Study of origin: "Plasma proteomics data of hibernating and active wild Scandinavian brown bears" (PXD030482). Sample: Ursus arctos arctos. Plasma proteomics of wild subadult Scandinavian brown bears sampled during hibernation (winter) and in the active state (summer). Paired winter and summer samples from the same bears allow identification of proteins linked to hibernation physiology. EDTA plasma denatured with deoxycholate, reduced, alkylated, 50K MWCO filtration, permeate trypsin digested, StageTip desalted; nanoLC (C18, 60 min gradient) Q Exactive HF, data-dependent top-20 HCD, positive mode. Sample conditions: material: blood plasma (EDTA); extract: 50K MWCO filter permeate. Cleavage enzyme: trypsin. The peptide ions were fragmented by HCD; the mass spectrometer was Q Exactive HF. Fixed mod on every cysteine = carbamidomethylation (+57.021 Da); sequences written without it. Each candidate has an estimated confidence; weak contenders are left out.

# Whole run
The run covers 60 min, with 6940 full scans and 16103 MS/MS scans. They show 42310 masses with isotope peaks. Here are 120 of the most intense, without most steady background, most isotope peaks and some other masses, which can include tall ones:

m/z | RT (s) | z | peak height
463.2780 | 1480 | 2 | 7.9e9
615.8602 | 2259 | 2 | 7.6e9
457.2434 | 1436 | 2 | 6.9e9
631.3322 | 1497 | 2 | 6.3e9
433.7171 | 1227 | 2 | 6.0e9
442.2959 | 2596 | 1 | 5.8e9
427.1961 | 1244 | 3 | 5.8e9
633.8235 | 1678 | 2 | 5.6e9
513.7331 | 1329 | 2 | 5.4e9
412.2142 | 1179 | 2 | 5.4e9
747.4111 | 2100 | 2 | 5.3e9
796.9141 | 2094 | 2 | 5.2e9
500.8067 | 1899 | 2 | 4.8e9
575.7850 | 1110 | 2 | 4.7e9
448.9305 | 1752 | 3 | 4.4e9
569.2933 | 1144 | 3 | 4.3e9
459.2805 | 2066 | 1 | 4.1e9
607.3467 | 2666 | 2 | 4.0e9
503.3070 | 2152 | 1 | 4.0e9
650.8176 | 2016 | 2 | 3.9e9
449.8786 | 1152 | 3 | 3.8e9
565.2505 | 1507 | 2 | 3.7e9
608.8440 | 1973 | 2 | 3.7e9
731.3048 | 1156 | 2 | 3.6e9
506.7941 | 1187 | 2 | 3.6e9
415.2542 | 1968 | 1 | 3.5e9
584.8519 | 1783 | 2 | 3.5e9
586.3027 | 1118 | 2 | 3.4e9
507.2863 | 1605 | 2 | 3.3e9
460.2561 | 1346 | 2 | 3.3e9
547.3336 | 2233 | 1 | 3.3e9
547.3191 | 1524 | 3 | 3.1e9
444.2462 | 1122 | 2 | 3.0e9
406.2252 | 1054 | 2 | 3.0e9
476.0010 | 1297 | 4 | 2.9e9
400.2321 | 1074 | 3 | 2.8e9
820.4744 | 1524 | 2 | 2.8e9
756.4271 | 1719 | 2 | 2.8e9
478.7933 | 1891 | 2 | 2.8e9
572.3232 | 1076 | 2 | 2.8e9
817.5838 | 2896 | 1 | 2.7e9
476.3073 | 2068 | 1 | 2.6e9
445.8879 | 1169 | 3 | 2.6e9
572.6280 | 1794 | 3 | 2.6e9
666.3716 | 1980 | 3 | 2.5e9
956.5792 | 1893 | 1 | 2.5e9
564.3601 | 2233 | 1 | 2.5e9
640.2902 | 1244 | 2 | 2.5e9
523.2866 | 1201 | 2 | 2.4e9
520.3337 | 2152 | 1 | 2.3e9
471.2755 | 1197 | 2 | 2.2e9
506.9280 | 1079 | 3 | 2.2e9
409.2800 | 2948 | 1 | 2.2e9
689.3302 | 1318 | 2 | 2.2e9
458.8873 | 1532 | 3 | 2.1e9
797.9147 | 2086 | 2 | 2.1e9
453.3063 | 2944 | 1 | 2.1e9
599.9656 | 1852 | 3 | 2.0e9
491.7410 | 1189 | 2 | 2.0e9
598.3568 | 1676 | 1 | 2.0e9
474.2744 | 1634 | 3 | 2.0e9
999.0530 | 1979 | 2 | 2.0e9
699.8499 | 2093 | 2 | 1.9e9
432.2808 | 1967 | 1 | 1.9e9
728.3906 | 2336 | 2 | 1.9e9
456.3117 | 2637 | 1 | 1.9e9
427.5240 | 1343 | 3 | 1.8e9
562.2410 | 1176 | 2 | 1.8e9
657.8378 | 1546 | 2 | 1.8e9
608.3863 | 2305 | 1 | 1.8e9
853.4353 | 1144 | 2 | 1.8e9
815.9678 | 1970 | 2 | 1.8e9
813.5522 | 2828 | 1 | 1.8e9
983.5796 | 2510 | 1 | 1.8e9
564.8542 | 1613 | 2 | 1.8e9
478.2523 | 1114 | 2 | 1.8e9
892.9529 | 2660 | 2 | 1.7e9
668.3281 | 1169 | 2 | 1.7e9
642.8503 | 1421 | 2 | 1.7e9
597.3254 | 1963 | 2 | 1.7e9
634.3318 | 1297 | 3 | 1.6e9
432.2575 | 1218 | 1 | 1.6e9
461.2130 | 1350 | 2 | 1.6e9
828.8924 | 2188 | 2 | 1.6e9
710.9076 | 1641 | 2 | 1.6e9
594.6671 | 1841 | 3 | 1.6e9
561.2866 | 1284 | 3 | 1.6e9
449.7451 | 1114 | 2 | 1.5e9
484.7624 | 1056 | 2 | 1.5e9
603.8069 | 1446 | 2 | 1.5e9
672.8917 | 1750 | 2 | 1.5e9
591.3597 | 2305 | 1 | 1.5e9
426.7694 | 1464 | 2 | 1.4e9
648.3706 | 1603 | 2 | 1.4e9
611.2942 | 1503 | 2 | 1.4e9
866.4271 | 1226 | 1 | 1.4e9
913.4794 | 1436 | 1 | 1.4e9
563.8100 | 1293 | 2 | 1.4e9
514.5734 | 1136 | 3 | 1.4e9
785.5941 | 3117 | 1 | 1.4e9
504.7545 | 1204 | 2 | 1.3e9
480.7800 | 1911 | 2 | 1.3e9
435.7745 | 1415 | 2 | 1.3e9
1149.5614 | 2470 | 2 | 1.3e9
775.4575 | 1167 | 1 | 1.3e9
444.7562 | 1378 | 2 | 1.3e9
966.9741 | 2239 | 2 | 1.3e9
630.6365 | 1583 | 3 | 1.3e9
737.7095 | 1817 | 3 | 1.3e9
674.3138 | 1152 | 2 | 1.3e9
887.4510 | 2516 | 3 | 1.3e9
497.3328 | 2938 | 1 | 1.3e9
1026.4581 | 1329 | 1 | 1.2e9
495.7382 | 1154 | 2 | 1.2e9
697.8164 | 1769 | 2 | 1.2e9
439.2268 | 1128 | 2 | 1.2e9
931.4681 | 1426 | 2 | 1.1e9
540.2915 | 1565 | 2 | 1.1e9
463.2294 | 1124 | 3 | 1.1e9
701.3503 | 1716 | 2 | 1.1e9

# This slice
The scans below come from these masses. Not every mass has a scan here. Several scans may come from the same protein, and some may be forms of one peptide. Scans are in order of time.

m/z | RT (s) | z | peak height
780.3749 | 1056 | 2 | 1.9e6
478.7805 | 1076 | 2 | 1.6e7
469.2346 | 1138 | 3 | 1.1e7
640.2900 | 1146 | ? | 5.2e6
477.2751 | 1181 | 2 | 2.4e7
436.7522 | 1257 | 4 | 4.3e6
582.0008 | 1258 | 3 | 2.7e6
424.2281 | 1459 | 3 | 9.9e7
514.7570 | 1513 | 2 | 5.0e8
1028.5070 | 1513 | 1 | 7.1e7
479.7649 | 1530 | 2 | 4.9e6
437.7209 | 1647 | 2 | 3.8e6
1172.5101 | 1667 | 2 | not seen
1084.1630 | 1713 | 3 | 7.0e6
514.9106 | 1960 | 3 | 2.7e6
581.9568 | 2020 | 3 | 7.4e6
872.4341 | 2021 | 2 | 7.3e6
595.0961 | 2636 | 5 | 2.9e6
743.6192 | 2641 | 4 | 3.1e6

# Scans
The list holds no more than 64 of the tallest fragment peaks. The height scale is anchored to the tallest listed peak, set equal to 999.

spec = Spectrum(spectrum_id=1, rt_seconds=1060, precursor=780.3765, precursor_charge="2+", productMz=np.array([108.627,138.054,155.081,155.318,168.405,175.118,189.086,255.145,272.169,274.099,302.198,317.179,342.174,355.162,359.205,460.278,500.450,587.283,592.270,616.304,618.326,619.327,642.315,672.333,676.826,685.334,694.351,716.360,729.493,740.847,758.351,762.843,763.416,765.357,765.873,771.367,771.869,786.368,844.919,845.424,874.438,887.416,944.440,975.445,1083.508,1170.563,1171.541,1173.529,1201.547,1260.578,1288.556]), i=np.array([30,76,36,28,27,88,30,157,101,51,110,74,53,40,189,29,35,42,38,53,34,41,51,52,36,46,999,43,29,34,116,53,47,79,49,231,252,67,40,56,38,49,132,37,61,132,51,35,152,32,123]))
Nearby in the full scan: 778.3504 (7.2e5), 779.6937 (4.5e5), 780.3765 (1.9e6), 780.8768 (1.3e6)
Matched peaks: 175.12 is y1, 272.17 is y2, 359.21 is y3, 642.32 is y6, 786.37 is y8, 887.42 is y9, 944.44 is y10, 694.35 is y14 2+, 274.10 is b3, 616.30 is b6, 975.45 is b11, 1201.55 is b13, 1288.56 is b14, 255.15 is y2-NH3, 342.17 is y3-NH3, 1083.51 is y11-NH3, 685.33 is y14-H2O 2+, 355.16 is b4-H2O, 592.27 is b13-H2O 2+, 1260.58 is a14, 771.37 is prec-H2O 2+, 771.87 is prec-NH3 2+, 155.08 is internal-GP
Likeliest peptide: GDTVSRGTGSGPESPR (prob. 0.99)

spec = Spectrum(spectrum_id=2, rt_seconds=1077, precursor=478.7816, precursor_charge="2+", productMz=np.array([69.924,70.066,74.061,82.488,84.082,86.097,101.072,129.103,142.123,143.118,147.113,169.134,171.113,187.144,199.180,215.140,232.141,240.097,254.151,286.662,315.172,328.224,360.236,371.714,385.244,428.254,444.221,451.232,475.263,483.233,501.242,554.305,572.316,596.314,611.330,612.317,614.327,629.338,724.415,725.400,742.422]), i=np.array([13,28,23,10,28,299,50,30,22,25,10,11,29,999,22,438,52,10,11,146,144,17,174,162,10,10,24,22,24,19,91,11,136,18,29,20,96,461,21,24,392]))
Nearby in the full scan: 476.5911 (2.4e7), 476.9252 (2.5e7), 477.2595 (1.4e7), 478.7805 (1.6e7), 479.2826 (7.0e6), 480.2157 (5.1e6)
Matched peaks: 147.11 is y1, 360.24 is y3, 475.26 is y4, 572.32 is y5, 286.66 is y5 2+, 629.34 is y6, 315.17 is y6 2+, 742.42 is y7, 371.71 is y7 2+, 428.25 is y8 2+, 215.14 is b2, 328.22 is b3, 385.24 is b4, 129.10 is y1-H2O, 554.31 is y5-H2O, 611.33 is y6-H2O, 612.32 is y6-NH3, 724.42 is y7-H2O, 725.40 is y7-NH3, 74.06 is a1, 187.14 is a2, 143.12 is internal-IG-CO, 171.11 is internal-IG, 70.07 is immonium P, 84.08 is immonium K-NH3, 86.10 is immonium L/I
Likeliest peptide: TIIGPDGRK (prob. 0.99)

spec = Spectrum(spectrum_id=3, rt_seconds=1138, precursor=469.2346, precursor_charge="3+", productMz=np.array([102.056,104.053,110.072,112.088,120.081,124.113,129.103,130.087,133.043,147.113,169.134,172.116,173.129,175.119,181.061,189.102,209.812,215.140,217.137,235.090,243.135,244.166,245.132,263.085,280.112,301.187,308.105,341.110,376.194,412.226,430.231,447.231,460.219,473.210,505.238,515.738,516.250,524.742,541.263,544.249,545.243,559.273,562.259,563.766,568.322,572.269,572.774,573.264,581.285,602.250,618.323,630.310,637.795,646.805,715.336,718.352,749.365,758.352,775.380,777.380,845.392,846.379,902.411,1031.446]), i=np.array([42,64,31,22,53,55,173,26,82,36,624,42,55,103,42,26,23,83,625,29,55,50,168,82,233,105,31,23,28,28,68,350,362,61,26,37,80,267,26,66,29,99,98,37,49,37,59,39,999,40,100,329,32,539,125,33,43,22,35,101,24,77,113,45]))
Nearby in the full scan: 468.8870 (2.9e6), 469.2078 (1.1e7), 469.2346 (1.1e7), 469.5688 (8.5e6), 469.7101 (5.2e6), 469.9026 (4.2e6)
Matched peaks: 175.12 is y1, 447.23 is y4, 562.26 is y5, 775.38 is y7, 460.22 is y9 2+, 524.74 is y10 2+, 581.29 is y11 2+, 646.81 is y12 2+, 245.13 is b2, 544.25 is y5-H2O, 758.35 is y7-NH3, 845.39 is y8-NH3, 902.41 is y9-NH3, 1031.45 is y10-NH3, 515.74 is y10-H2O 2+, 572.77 is y11-NH3 2+, 637.80 is y12-H2O 2+, 217.14 is a2, 215.14 is internal-LE-CO, 243.14 is internal-LE, 102.06 is immonium E, 104.05 is immonium M, 112.09 is immonium R-NH3
Likeliest peptide: IMLEGSGRDGNTR (prob. 0.99)

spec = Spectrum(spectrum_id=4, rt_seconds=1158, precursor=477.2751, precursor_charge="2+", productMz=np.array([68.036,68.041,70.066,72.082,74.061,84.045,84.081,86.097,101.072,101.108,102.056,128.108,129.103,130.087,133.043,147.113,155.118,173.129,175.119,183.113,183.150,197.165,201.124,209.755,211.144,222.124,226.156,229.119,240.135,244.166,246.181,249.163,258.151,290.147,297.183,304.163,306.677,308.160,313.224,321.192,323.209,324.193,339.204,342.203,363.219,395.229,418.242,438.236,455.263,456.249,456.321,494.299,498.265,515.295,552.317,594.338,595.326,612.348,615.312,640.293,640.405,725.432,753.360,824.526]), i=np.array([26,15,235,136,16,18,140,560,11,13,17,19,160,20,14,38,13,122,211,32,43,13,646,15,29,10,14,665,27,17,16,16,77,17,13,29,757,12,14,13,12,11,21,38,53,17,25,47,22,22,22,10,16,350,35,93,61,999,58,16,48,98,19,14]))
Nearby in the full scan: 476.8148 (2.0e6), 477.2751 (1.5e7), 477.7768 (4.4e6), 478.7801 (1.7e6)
Matched peaks: 175.12 is y1, 290.15 is y2, 418.24 is y3, 515.30 is y4, 258.15 is y4 2+, 612.35 is y5, 306.68 is y5 2+, 725.43 is y6, 363.22 is y6 2+, 229.12 is b2, 342.20 is b3, 498.27 is y4-NH3, 594.34 is y5-H2O, 595.33 is y5-NH3, 324.19 is b3-H2O, 201.12 is a2, 183.15 is internal-LP-CO, 211.14 is internal-LP, 226.16 is internal-PK, 323.21 is internal-PPK, 438.24 is internal-PPKD, 70.07 is immonium P, 84.08 is immonium K-NH3, 86.10 is immonium L/I, 101.11 is immonium K
Likeliest peptide: DLLPPKDR (prob. 0.99)

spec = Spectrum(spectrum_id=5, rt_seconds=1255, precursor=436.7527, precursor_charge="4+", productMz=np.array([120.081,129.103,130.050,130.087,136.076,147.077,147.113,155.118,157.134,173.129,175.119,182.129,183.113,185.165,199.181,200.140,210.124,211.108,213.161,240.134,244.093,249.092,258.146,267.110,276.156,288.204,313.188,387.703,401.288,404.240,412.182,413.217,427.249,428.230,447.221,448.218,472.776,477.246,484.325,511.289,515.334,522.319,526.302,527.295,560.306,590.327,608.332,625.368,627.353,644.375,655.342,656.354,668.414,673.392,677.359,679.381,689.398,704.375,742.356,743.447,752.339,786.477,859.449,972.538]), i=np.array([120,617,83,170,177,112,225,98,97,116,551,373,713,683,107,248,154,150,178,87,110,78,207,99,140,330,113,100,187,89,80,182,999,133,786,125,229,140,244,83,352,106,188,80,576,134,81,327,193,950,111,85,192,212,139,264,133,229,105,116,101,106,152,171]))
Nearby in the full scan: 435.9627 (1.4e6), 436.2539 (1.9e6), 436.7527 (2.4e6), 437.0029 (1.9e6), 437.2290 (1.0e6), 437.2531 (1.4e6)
Matched peaks: 147.11 is y1, 276.16 is y2, 447.22 is y4, 560.31 is y5, 673.39 is y6, 786.48 is y7, 608.33 is y11 2+, 511.29 is y14 3+, 213.16 is b2, 129.10 is y1-H2O, 130.09 is y1-NH3, 258.15 is y2-H2O, 185.17 is a2
Likeliest peptide: LVTSKGDKELLIGNEK (prob. 0.99)

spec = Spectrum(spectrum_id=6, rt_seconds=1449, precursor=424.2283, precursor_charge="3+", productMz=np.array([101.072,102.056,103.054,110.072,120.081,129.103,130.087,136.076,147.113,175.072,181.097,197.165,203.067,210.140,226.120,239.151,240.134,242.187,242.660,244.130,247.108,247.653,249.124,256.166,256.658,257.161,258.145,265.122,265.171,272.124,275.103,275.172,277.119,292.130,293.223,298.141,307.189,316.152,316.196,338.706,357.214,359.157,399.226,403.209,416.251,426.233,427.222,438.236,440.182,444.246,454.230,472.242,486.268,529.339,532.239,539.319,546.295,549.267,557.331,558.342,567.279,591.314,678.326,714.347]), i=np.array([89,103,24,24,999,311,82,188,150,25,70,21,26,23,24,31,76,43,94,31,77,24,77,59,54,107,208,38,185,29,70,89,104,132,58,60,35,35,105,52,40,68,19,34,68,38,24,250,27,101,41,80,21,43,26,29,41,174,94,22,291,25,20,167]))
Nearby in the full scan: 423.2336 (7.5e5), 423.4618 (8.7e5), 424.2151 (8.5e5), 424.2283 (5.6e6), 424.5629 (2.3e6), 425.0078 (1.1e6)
Matched peaks: 147.11 is y1, 275.17 is y2, 438.24 is y3, 567.28 is y4, 714.35 is y5, 242.19 is b2, 357.21 is b3, 444.25 is b4, 557.33 is b5, 129.10 is y1-H2O, 130.09 is y1-NH3, 257.16 is y2-H2O, 258.15 is y2-NH3, 549.27 is y4-H2O, 426.23 is b4-H2O, 427.22 is b4-NH3, 539.32 is b5-H2O, 416.25 is a4, 529.34 is a5, 175.07 is internal-N[+0.9840]S-CO, 203.07 is internal-N[+0.9840]S, 244.13 is internal-KN[+0.9840], 249.12 is internal-FE-CO, 277.12 is internal-FE, 292.13 is internal-YQ, 298.14 is internal-N[+0.9840]SL-H2O, 316.15 is internal-N[+0.9840]SL, 440.18 is internal-FEY, 101.07 is immonium Q, 102.06 is immonium E, 120.08 is immonium F, 136.08 is immonium Y
Likeliest peptide: LKN[+0.9840]SLFEYQK (prob. 0.98)

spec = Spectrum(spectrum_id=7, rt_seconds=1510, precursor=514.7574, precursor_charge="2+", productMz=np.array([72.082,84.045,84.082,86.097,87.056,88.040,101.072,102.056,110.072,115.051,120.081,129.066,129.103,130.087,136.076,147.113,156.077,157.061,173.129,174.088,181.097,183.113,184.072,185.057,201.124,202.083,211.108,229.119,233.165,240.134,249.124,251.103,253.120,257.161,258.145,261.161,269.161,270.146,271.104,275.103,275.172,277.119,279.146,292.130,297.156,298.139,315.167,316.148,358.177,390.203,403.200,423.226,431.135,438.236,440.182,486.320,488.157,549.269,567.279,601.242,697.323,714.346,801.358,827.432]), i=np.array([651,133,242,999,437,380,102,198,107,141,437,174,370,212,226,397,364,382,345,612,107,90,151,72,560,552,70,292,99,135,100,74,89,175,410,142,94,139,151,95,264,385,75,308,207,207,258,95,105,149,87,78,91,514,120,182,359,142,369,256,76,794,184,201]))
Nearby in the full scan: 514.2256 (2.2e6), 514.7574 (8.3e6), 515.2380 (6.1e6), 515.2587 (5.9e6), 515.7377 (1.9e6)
Relative to scan 6, this peptide measures about 242.16 Da lighter. Recurring here: that scan's y1, y2, y3, y4 and y5. Moved by the same mass: scan 6's b4 to 202.08 (b2 here), b5 to 315.17 (b3 here).
Matched peaks: 147.11 is y1, 275.17 is y2, 438.24 is y3, 567.28 is y4, 714.35 is y5, 827.43 is y6, 202.08 is b2, 315.17 is b3, 129.10 is y1-H2O, 130.09 is y1-NH3, 257.16 is y2-H2O, 258.15 is y2-NH3, 549.27 is y4-H2O, 697.32 is y5-NH3, 184.07 is b2-H2O, 185.06 is b2-NH3, 297.16 is b3-H2O, 298.14 is b3-NH3, 87.06 is a1, 174.09 is a2, 173.13 is internal-SL-CO, 183.11 is internal-SL-H2O, 201.12 is internal-SL, 233.17 is internal-LF-CO, 249.12 is internal-FE-CO, 261.16 is internal-LF, 277.12 is internal-FE, 292.13 is internal-YQ, 390.20 is internal-LFE, 440.18 is internal-FEY, 84.05 is immonium E-H2O, 84.08 is immonium K-NH3, 86.10 is immonium L/I, 101.07 is immonium Q, 102.06 is immonium E, 120.08 is immonium F, 136.08 is immonium Y
Likeliest peptide: NSLFEYQK (prob. 0.99)

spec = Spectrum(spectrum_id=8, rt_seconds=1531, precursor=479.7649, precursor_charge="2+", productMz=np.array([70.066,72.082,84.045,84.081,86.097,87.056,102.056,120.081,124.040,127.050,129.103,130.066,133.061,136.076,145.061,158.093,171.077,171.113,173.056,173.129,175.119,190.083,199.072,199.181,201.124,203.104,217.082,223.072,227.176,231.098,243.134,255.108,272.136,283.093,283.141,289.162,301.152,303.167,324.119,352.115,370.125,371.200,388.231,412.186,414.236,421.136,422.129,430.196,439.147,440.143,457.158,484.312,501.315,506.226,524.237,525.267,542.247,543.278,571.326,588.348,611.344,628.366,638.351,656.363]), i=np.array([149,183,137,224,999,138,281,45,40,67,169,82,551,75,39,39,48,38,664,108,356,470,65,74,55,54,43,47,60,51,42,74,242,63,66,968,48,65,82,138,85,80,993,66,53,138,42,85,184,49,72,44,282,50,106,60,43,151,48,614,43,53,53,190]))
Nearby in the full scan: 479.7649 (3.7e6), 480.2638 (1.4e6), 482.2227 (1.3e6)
Matched peaks: 133.06 is y1, 190.08 is y2, 303.17 is y3, 173.06 is b2, 301.15 is b3, 430.20 is b4, 543.28 is b5, 656.36 is b6, 283.14 is b3-H2O, 412.19 is b4-H2O, 525.27 is b5-H2O, 638.35 is b6-H2O, 145.06 is a2, 628.37 is a6, 484.31 is internal-KELL, 84.05 is immonium E-H2O, 84.08 is immonium K-NH3, 86.10 is immonium L/I, 87.06 is immonium N, 102.06 is immonium E
Likeliest peptide: GDKELLIGN (prob. 0.99)

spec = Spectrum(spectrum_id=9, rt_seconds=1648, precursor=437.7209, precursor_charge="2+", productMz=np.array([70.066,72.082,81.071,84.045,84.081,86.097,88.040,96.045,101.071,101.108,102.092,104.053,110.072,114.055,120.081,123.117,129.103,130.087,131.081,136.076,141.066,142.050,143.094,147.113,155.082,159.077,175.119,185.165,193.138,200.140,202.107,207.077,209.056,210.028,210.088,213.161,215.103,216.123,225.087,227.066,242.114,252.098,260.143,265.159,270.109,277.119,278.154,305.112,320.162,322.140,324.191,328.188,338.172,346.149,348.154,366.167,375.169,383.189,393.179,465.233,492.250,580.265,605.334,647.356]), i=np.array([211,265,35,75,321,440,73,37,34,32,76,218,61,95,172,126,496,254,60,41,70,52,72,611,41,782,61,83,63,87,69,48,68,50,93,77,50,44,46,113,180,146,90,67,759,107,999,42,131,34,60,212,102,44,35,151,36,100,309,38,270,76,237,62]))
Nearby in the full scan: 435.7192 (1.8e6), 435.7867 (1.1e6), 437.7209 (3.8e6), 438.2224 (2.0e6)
Matched peaks: 147.11 is y1, 278.15 is y2, 393.18 is y3, 492.25 is y4, 605.33 is y5, 142.05 is b1, 270.11 is b2, 129.10 is y1-H2O, 130.09 is y1-NH3, 260.14 is y2-H2O, 375.17 is y3-H2O, 252.10 is b2-H2O, 366.17 is b3-NH3, 465.23 is b4-NH3, 580.27 is b5-NH3, 114.06 is a1, 242.11 is a2, 185.17 is internal-LV-CO, 213.16 is internal-LV, 215.10 is internal-VD, 328.19 is internal-LVD, 72.08 is immonium V, 84.05 is immonium Q-NH3, 84.08 is immonium K-NH3, 86.10 is immonium L/I, 88.04 is immonium D, 101.07 is immonium Q, 101.11 is immonium K, 104.05 is immonium M
Likeliest peptide: [+26.0157]-DQLVDMK (prob. 0.85); or something else (prob. 0.15)

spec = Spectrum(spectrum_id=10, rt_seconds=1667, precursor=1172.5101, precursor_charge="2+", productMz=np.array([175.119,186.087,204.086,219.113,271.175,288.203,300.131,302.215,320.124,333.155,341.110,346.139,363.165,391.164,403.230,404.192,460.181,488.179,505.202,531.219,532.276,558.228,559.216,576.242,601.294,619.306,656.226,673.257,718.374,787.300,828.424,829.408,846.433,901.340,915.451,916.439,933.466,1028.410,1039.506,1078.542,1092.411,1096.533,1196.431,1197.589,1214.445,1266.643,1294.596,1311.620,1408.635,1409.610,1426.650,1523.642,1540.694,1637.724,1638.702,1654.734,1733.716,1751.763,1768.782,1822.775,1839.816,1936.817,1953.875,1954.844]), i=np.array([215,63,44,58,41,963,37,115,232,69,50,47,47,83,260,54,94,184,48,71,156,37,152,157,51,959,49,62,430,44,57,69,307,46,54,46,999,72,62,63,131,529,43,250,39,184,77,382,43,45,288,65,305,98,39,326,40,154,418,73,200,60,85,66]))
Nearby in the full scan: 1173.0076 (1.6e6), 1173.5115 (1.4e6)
Matched peaks: 175.12 is y1, 288.20 is y2, 403.23 is y3, 532.28 is y4, 619.31 is y5, 718.37 is y6, 846.43 is y7, 933.47 is y8, 1096.53 is y9, 1197.59 is y10, 1311.62 is y11, 1426.65 is y12, 1540.69 is y13, 1654.73 is y14, 1768.78 is y15, 1839.82 is y16, 1953.88 is y17, 320.12 is b3, 391.16 is b4, 505.20 is b5, 576.24 is b6, 271.18 is y2-NH3, 601.29 is y5-H2O, 828.42 is y7-H2O, 829.41 is y7-NH3, 915.45 is y8-H2O, 916.44 is y8-NH3, 1294.60 is y11-NH3, 1408.64 is y12-H2O, 1409.61 is y12-NH3, 1637.72 is y14-NH3, 1751.76 is y15-NH3, 1822.78 is y16-NH3, 1936.82 is y17-NH3, 488.18 is b5-NH3, 558.23 is b6-H2O, 559.22 is b6-NH3, 673.26 is b7-NH3, 787.30 is b8-NH3, 901.34 is b9-NH3, 363.17 is a4, 186.09 is internal-AN, 219.11 is internal-FA, 300.13 is internal-NAN, 333.16 is internal-FAN, 404.19 is internal-FANA
Likeliest peptide: GDFANANNNDNTYSQVSEDLR (prob. 0.99)

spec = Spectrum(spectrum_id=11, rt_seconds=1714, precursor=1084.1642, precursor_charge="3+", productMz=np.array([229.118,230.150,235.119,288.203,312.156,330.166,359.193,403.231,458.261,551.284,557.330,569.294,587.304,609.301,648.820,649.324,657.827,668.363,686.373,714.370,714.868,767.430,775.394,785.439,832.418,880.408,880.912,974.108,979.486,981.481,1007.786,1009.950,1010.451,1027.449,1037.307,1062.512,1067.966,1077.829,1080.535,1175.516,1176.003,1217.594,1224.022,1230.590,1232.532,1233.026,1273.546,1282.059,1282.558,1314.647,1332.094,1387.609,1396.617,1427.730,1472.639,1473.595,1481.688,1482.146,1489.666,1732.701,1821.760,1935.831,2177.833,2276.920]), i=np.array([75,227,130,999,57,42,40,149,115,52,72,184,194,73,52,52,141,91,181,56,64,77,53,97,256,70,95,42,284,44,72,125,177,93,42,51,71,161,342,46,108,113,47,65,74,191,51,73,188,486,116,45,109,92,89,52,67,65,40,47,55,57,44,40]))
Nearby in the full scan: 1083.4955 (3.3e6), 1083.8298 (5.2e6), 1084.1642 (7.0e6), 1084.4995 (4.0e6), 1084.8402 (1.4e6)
Matched peaks: 288.20 is y2, 403.23 is y3, 775.39 is y7, 832.42 is y8, 979.49 is y9, 1080.54 is y10, 1217.59 is y11, 609.30 is y11 2+, 1314.65 is y12, 657.83 is y12 2+, 1427.73 is y13, 714.37 is y13 2+, 880.41 is y16 2+, 1009.95 is y19 2+, 1232.53 is y23 2+, 1282.06 is y24 2+, 229.12 is b2, 330.17 is b3, 458.26 is b4, 587.30 is b5, 686.37 is b6, 785.44 is b7, 1230.59 is b11, 1489.67 is b14, 1821.76 is b17, 648.82 is y12-H2O 2+, 1273.55 is y24-NH3 2+, 1387.61 is y26-NH3 2+, 312.16 is b3-H2O, 569.29 is b5-H2O, 668.36 is b6-H2O, 767.43 is b7-H2O, 1472.64 is b14-NH3, 1077.83 is prec-NH3 3+, 230.15 is internal-TK, 235.12 is internal-PH, 359.19 is internal-TKE, 649.32 is y12-H2O 2+ 13C, 714.87 is y13 2+ 13C, 880.91 is y16 2+ 13C, 1010.45 is y19 2+ 13C, 1233.03 is y23 2+ 13C, 1282.56 is y24 2+ 13C
Likeliest peptide: EVTKEVVNSEDGSDCGDLPHTFGGSLDDIR picked at isotope +2 (prob. 0.98)

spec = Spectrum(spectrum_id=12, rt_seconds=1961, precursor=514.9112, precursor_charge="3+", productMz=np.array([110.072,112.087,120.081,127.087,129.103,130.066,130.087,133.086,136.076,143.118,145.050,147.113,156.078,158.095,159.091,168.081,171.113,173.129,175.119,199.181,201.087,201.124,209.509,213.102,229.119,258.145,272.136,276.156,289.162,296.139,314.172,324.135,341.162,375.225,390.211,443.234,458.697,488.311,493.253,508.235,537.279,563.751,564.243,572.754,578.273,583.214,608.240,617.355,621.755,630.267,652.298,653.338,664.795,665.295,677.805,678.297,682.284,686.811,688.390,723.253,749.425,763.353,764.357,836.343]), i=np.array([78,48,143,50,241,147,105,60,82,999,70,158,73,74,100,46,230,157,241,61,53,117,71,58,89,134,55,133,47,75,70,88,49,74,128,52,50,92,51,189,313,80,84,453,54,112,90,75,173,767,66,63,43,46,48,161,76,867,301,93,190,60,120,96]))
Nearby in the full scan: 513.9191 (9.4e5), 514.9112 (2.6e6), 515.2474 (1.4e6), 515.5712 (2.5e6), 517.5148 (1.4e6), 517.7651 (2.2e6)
Matched peaks: no assignments
Likeliest peptide: not identified

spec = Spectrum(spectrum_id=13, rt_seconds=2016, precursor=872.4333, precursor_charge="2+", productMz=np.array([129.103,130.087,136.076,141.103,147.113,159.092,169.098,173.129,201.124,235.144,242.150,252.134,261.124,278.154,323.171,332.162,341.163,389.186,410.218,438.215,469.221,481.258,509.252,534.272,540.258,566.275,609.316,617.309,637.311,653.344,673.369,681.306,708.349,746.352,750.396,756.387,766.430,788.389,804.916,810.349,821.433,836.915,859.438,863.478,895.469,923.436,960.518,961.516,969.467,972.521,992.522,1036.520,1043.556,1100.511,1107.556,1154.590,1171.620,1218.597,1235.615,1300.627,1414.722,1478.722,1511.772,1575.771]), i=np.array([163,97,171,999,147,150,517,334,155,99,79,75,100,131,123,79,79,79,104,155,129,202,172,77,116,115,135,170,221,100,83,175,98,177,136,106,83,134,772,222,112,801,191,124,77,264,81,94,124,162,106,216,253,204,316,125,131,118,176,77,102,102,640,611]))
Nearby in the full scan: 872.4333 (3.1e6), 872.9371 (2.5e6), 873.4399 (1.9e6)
Matched peaks: 147.11 is y1, 278.15 is y2, 534.27 is y4, 681.31 is y5, 810.35 is y6, 923.44 is y7, 1036.52 is y8, 1107.56 is y9, 1235.62 is y10, 1478.72 is y12, 1575.77 is y13, 788.39 is y13 2+, 836.92 is y14 2+, 169.10 is b2, 323.17 is b4, 509.25 is b5, 637.31 is b6, 708.35 is b7, 821.43 is b8, 129.10 is y1-H2O, 130.09 is y1-NH3, 261.12 is y2-NH3, 389.19 is y3-NH3, 617.31 is y5-CH4SO, 746.35 is y6-CH4SO, 859.44 is y7-CH4SO, 972.52 is y8-CH4SO, 1043.56 is y9-CH4SO, 1171.62 is y10-CH4SO, 1218.60 is y10-NH3, 1414.72 is y12-CH4SO, 1511.77 is y13-CH4SO, 756.39 is y13-CH4SO 2+, 804.92 is y14-CH4SO 2+, 141.10 is a2, 481.26 is a5, 609.32 is a6, 252.13 is internal-PPG, 341.16 is internal-PGW, 438.22 is internal-PPGW, 469.22 is internal-PGWQ, 540.26 is internal-PGWQA, 566.28 is internal-PPGWQ, 653.34 is internal-PGWQAL, 159.09 is immonium W
Likeliest peptide: APPGWQALLEM[+15.9949]QQMK (prob. 0.99)

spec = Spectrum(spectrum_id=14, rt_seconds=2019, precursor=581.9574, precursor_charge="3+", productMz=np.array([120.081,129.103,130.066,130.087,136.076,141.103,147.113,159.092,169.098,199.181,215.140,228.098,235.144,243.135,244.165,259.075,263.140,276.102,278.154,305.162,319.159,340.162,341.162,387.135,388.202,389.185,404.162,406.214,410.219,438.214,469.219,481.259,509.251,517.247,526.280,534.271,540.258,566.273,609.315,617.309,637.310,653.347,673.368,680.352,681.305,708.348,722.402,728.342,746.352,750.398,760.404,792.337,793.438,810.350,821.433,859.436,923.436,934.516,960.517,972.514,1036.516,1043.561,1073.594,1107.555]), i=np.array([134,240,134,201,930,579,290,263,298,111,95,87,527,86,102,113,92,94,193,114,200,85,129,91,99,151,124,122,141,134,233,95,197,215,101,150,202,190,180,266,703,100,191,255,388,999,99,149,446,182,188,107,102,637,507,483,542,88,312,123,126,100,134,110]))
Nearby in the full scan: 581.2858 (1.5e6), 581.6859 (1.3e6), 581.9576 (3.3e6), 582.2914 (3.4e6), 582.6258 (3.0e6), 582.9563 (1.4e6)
The same neutral mass as scan 13, in a different charge state and at about the same time. Recurring here: that scan's y1, y2, y4, y5, y6, y7, y8 and y9.
Matched peaks: 147.11 is y1, 278.15 is y2, 406.21 is y3, 534.27 is y4, 681.31 is y5, 810.35 is y6, 923.44 is y7, 1036.52 is y8, 1107.56 is y9, 169.10 is b2, 509.25 is b5, 637.31 is b6, 708.35 is b7, 821.43 is b8, 934.52 is b9, 129.10 is y1-H2O, 130.09 is y1-NH3, 388.20 is y3-H2O, 389.19 is y3-NH3, 517.25 is y4-NH3, 617.31 is y5-CH4SO, 746.35 is y6-CH4SO, 792.34 is y6-H2O, 859.44 is y7-CH4SO, 972.51 is y8-CH4SO, 1043.56 is y9-CH4SO, 305.16 is b4-H2O, 141.10 is a2, 481.26 is a5, 609.32 is a6, 680.35 is a7, 793.44 is a8, 215.14 is internal-LE-CO, 243.14 is internal-LE, 276.10 is internal-M[+15.9949]Q, 341.16 is internal-PGW, 404.16 is internal-M[+15.9949]QQ, 438.21 is internal-PPGW, 469.22 is internal-PGWQ, 540.26 is internal-PGWQA, 566.27 is internal-PPGWQ, 159.09 is immonium W
Likeliest peptide: APPGWQALLEM[+15.9949]QQMK (prob. 0.99)

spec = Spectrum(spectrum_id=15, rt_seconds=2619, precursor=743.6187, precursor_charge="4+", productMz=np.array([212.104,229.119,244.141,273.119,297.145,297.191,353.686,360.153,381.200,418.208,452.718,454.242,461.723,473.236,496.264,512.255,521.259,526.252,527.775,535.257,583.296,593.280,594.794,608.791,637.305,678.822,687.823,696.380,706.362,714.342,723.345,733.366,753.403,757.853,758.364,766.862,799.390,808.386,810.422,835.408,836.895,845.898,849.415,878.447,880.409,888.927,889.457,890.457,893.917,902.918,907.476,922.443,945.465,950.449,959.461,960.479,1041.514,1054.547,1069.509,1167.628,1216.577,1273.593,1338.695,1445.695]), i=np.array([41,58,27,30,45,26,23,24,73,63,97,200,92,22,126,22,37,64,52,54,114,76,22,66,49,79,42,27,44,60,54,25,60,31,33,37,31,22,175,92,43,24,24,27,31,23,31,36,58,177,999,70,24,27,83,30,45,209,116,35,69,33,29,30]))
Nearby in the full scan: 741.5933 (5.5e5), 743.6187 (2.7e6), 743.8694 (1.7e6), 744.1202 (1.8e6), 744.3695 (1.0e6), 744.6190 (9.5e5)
Matched peaks: 496.26 is y4, 583.30 is y5, 696.38 is y6, 753.40 is y7, 810.42 is y8, 907.48 is y9, 454.24 is y9 2+, 1054.55 is y10, 527.78 is y10 2+, 1167.63 is y11, 1338.70 is y13, 878.45 is y18 2+, 244.14 is b2, 381.20 is b3, 593.28 is b5, 297.15 is b5 2+, 706.36 is b6, 353.69 is b6 2+, 835.41 is b7, 418.21 is b7 2+, 922.44 is b8, 461.72 is b8 2+, 1069.51 is b9, 535.26 is b9 2+, 1216.58 is b10, 608.79 is b10 2+, 1273.59 is b11, 637.31 is b11 2+, 687.82 is b12 2+, 1445.70 is b13, 723.35 is b13 2+, 766.86 is b14 2+, 845.90 is b16 2+, 902.92 is b17 2+, 959.46 is b18 2+, 889.46 is y9-H2O, 890.46 is y9-NH3, 452.72 is b8-H2O 2+, 526.25 is b9-H2O 2+, 678.82 is b12-H2O 2+, 714.34 is b13-H2O 2+, 757.85 is b14-H2O 2+, 808.39 is b15-H2O 2+, 836.90 is b16-H2O 2+, 893.92 is b17-H2O 2+, 950.45 is b18-H2O 2+, 1041.51 is a9, 212.10 is internal-PGG, 229.12 is internal-DL, 273.12 is internal-TGN, 360.15 is internal-STGN
Likeliest peptide: SRHPDLESFFGTASTGNIFPGGLSPSHR (prob. 0.99)

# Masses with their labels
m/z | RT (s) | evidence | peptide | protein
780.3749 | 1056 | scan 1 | GDTVSRGTGSGPESPR | Fibrinogen alpha chain (A0A452RFM8)
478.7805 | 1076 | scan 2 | TIIGPDGRK | Fibrinogen alpha chain (A0A452RFM8)
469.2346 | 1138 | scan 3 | IMLEGSGRDGNTR | Fibrinogen alpha chain (A0A452RFM8)
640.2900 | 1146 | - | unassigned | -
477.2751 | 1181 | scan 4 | DLLPPKDR | Fibrinogen alpha chain (A0A452RFM8)
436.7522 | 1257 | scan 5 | LVTSKGDKELLIGNEK | Fibrinogen alpha chain (A0A452RFM8)
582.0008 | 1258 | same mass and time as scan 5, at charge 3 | LVTSKGDKELLIGNEK | Fibrinogen alpha chain (A0A452RFM8)
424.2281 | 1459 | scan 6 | LKN[+0.9840]SLFEYQK | Fibrinogen alpha chain (A0A452RFM8)
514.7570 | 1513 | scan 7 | NSLFEYQK | Fibrinogen alpha chain (A0A452RFM8)
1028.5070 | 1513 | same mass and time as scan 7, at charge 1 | NSLFEYQK | Fibrinogen alpha chain (A0A452RFM8)
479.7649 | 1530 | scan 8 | GDKELLIGN | Fibrinogen alpha chain (A0A452RFM8)
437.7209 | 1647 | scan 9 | [+26.0157]-DQLVDMK | Fibrinogen alpha chain (A0A452RFM8)
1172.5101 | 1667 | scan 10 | GDFANANNNDNTYSQVSEDLR | Fibrinogen alpha chain (A0A452RFM8)
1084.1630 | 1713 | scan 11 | EVTKEVVNSEDGSDCGDLPHTFGGSLDDIR picked at isotope +2 | Fibrinogen alpha chain (A0A452RFM8)
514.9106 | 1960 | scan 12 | unassigned | -
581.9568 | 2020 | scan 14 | APPGWQALLEM[+15.9949]QQMK | Fibrinogen alpha chain (A0A452RFM8)
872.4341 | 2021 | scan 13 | APPGWQALLEM[+15.9949]QQMK | Fibrinogen alpha chain (A0A452RFM8)
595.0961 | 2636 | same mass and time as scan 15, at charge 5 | SRHPDLESFFGTASTGNIFPGGLSPSHR | Fibrinogen alpha chain (A0A452RFM8)
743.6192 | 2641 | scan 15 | SRHPDLESFFGTASTGNIFPGGLSPSHR | Fibrinogen alpha chain (A0A452RFM8)

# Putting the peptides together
- Scans 1, 2, 3, 4, 5, 6, 7, 8, 9, 10, 11, 13, 14 and 15: 13 peptides of Fibrinogen alpha chain (A0A452RFM8, Ursus americanus). These scans cover residues 88-97, 115-135, 161-167, 211-218, 244-287, 633-648 and 668-734 of its 1064 residues.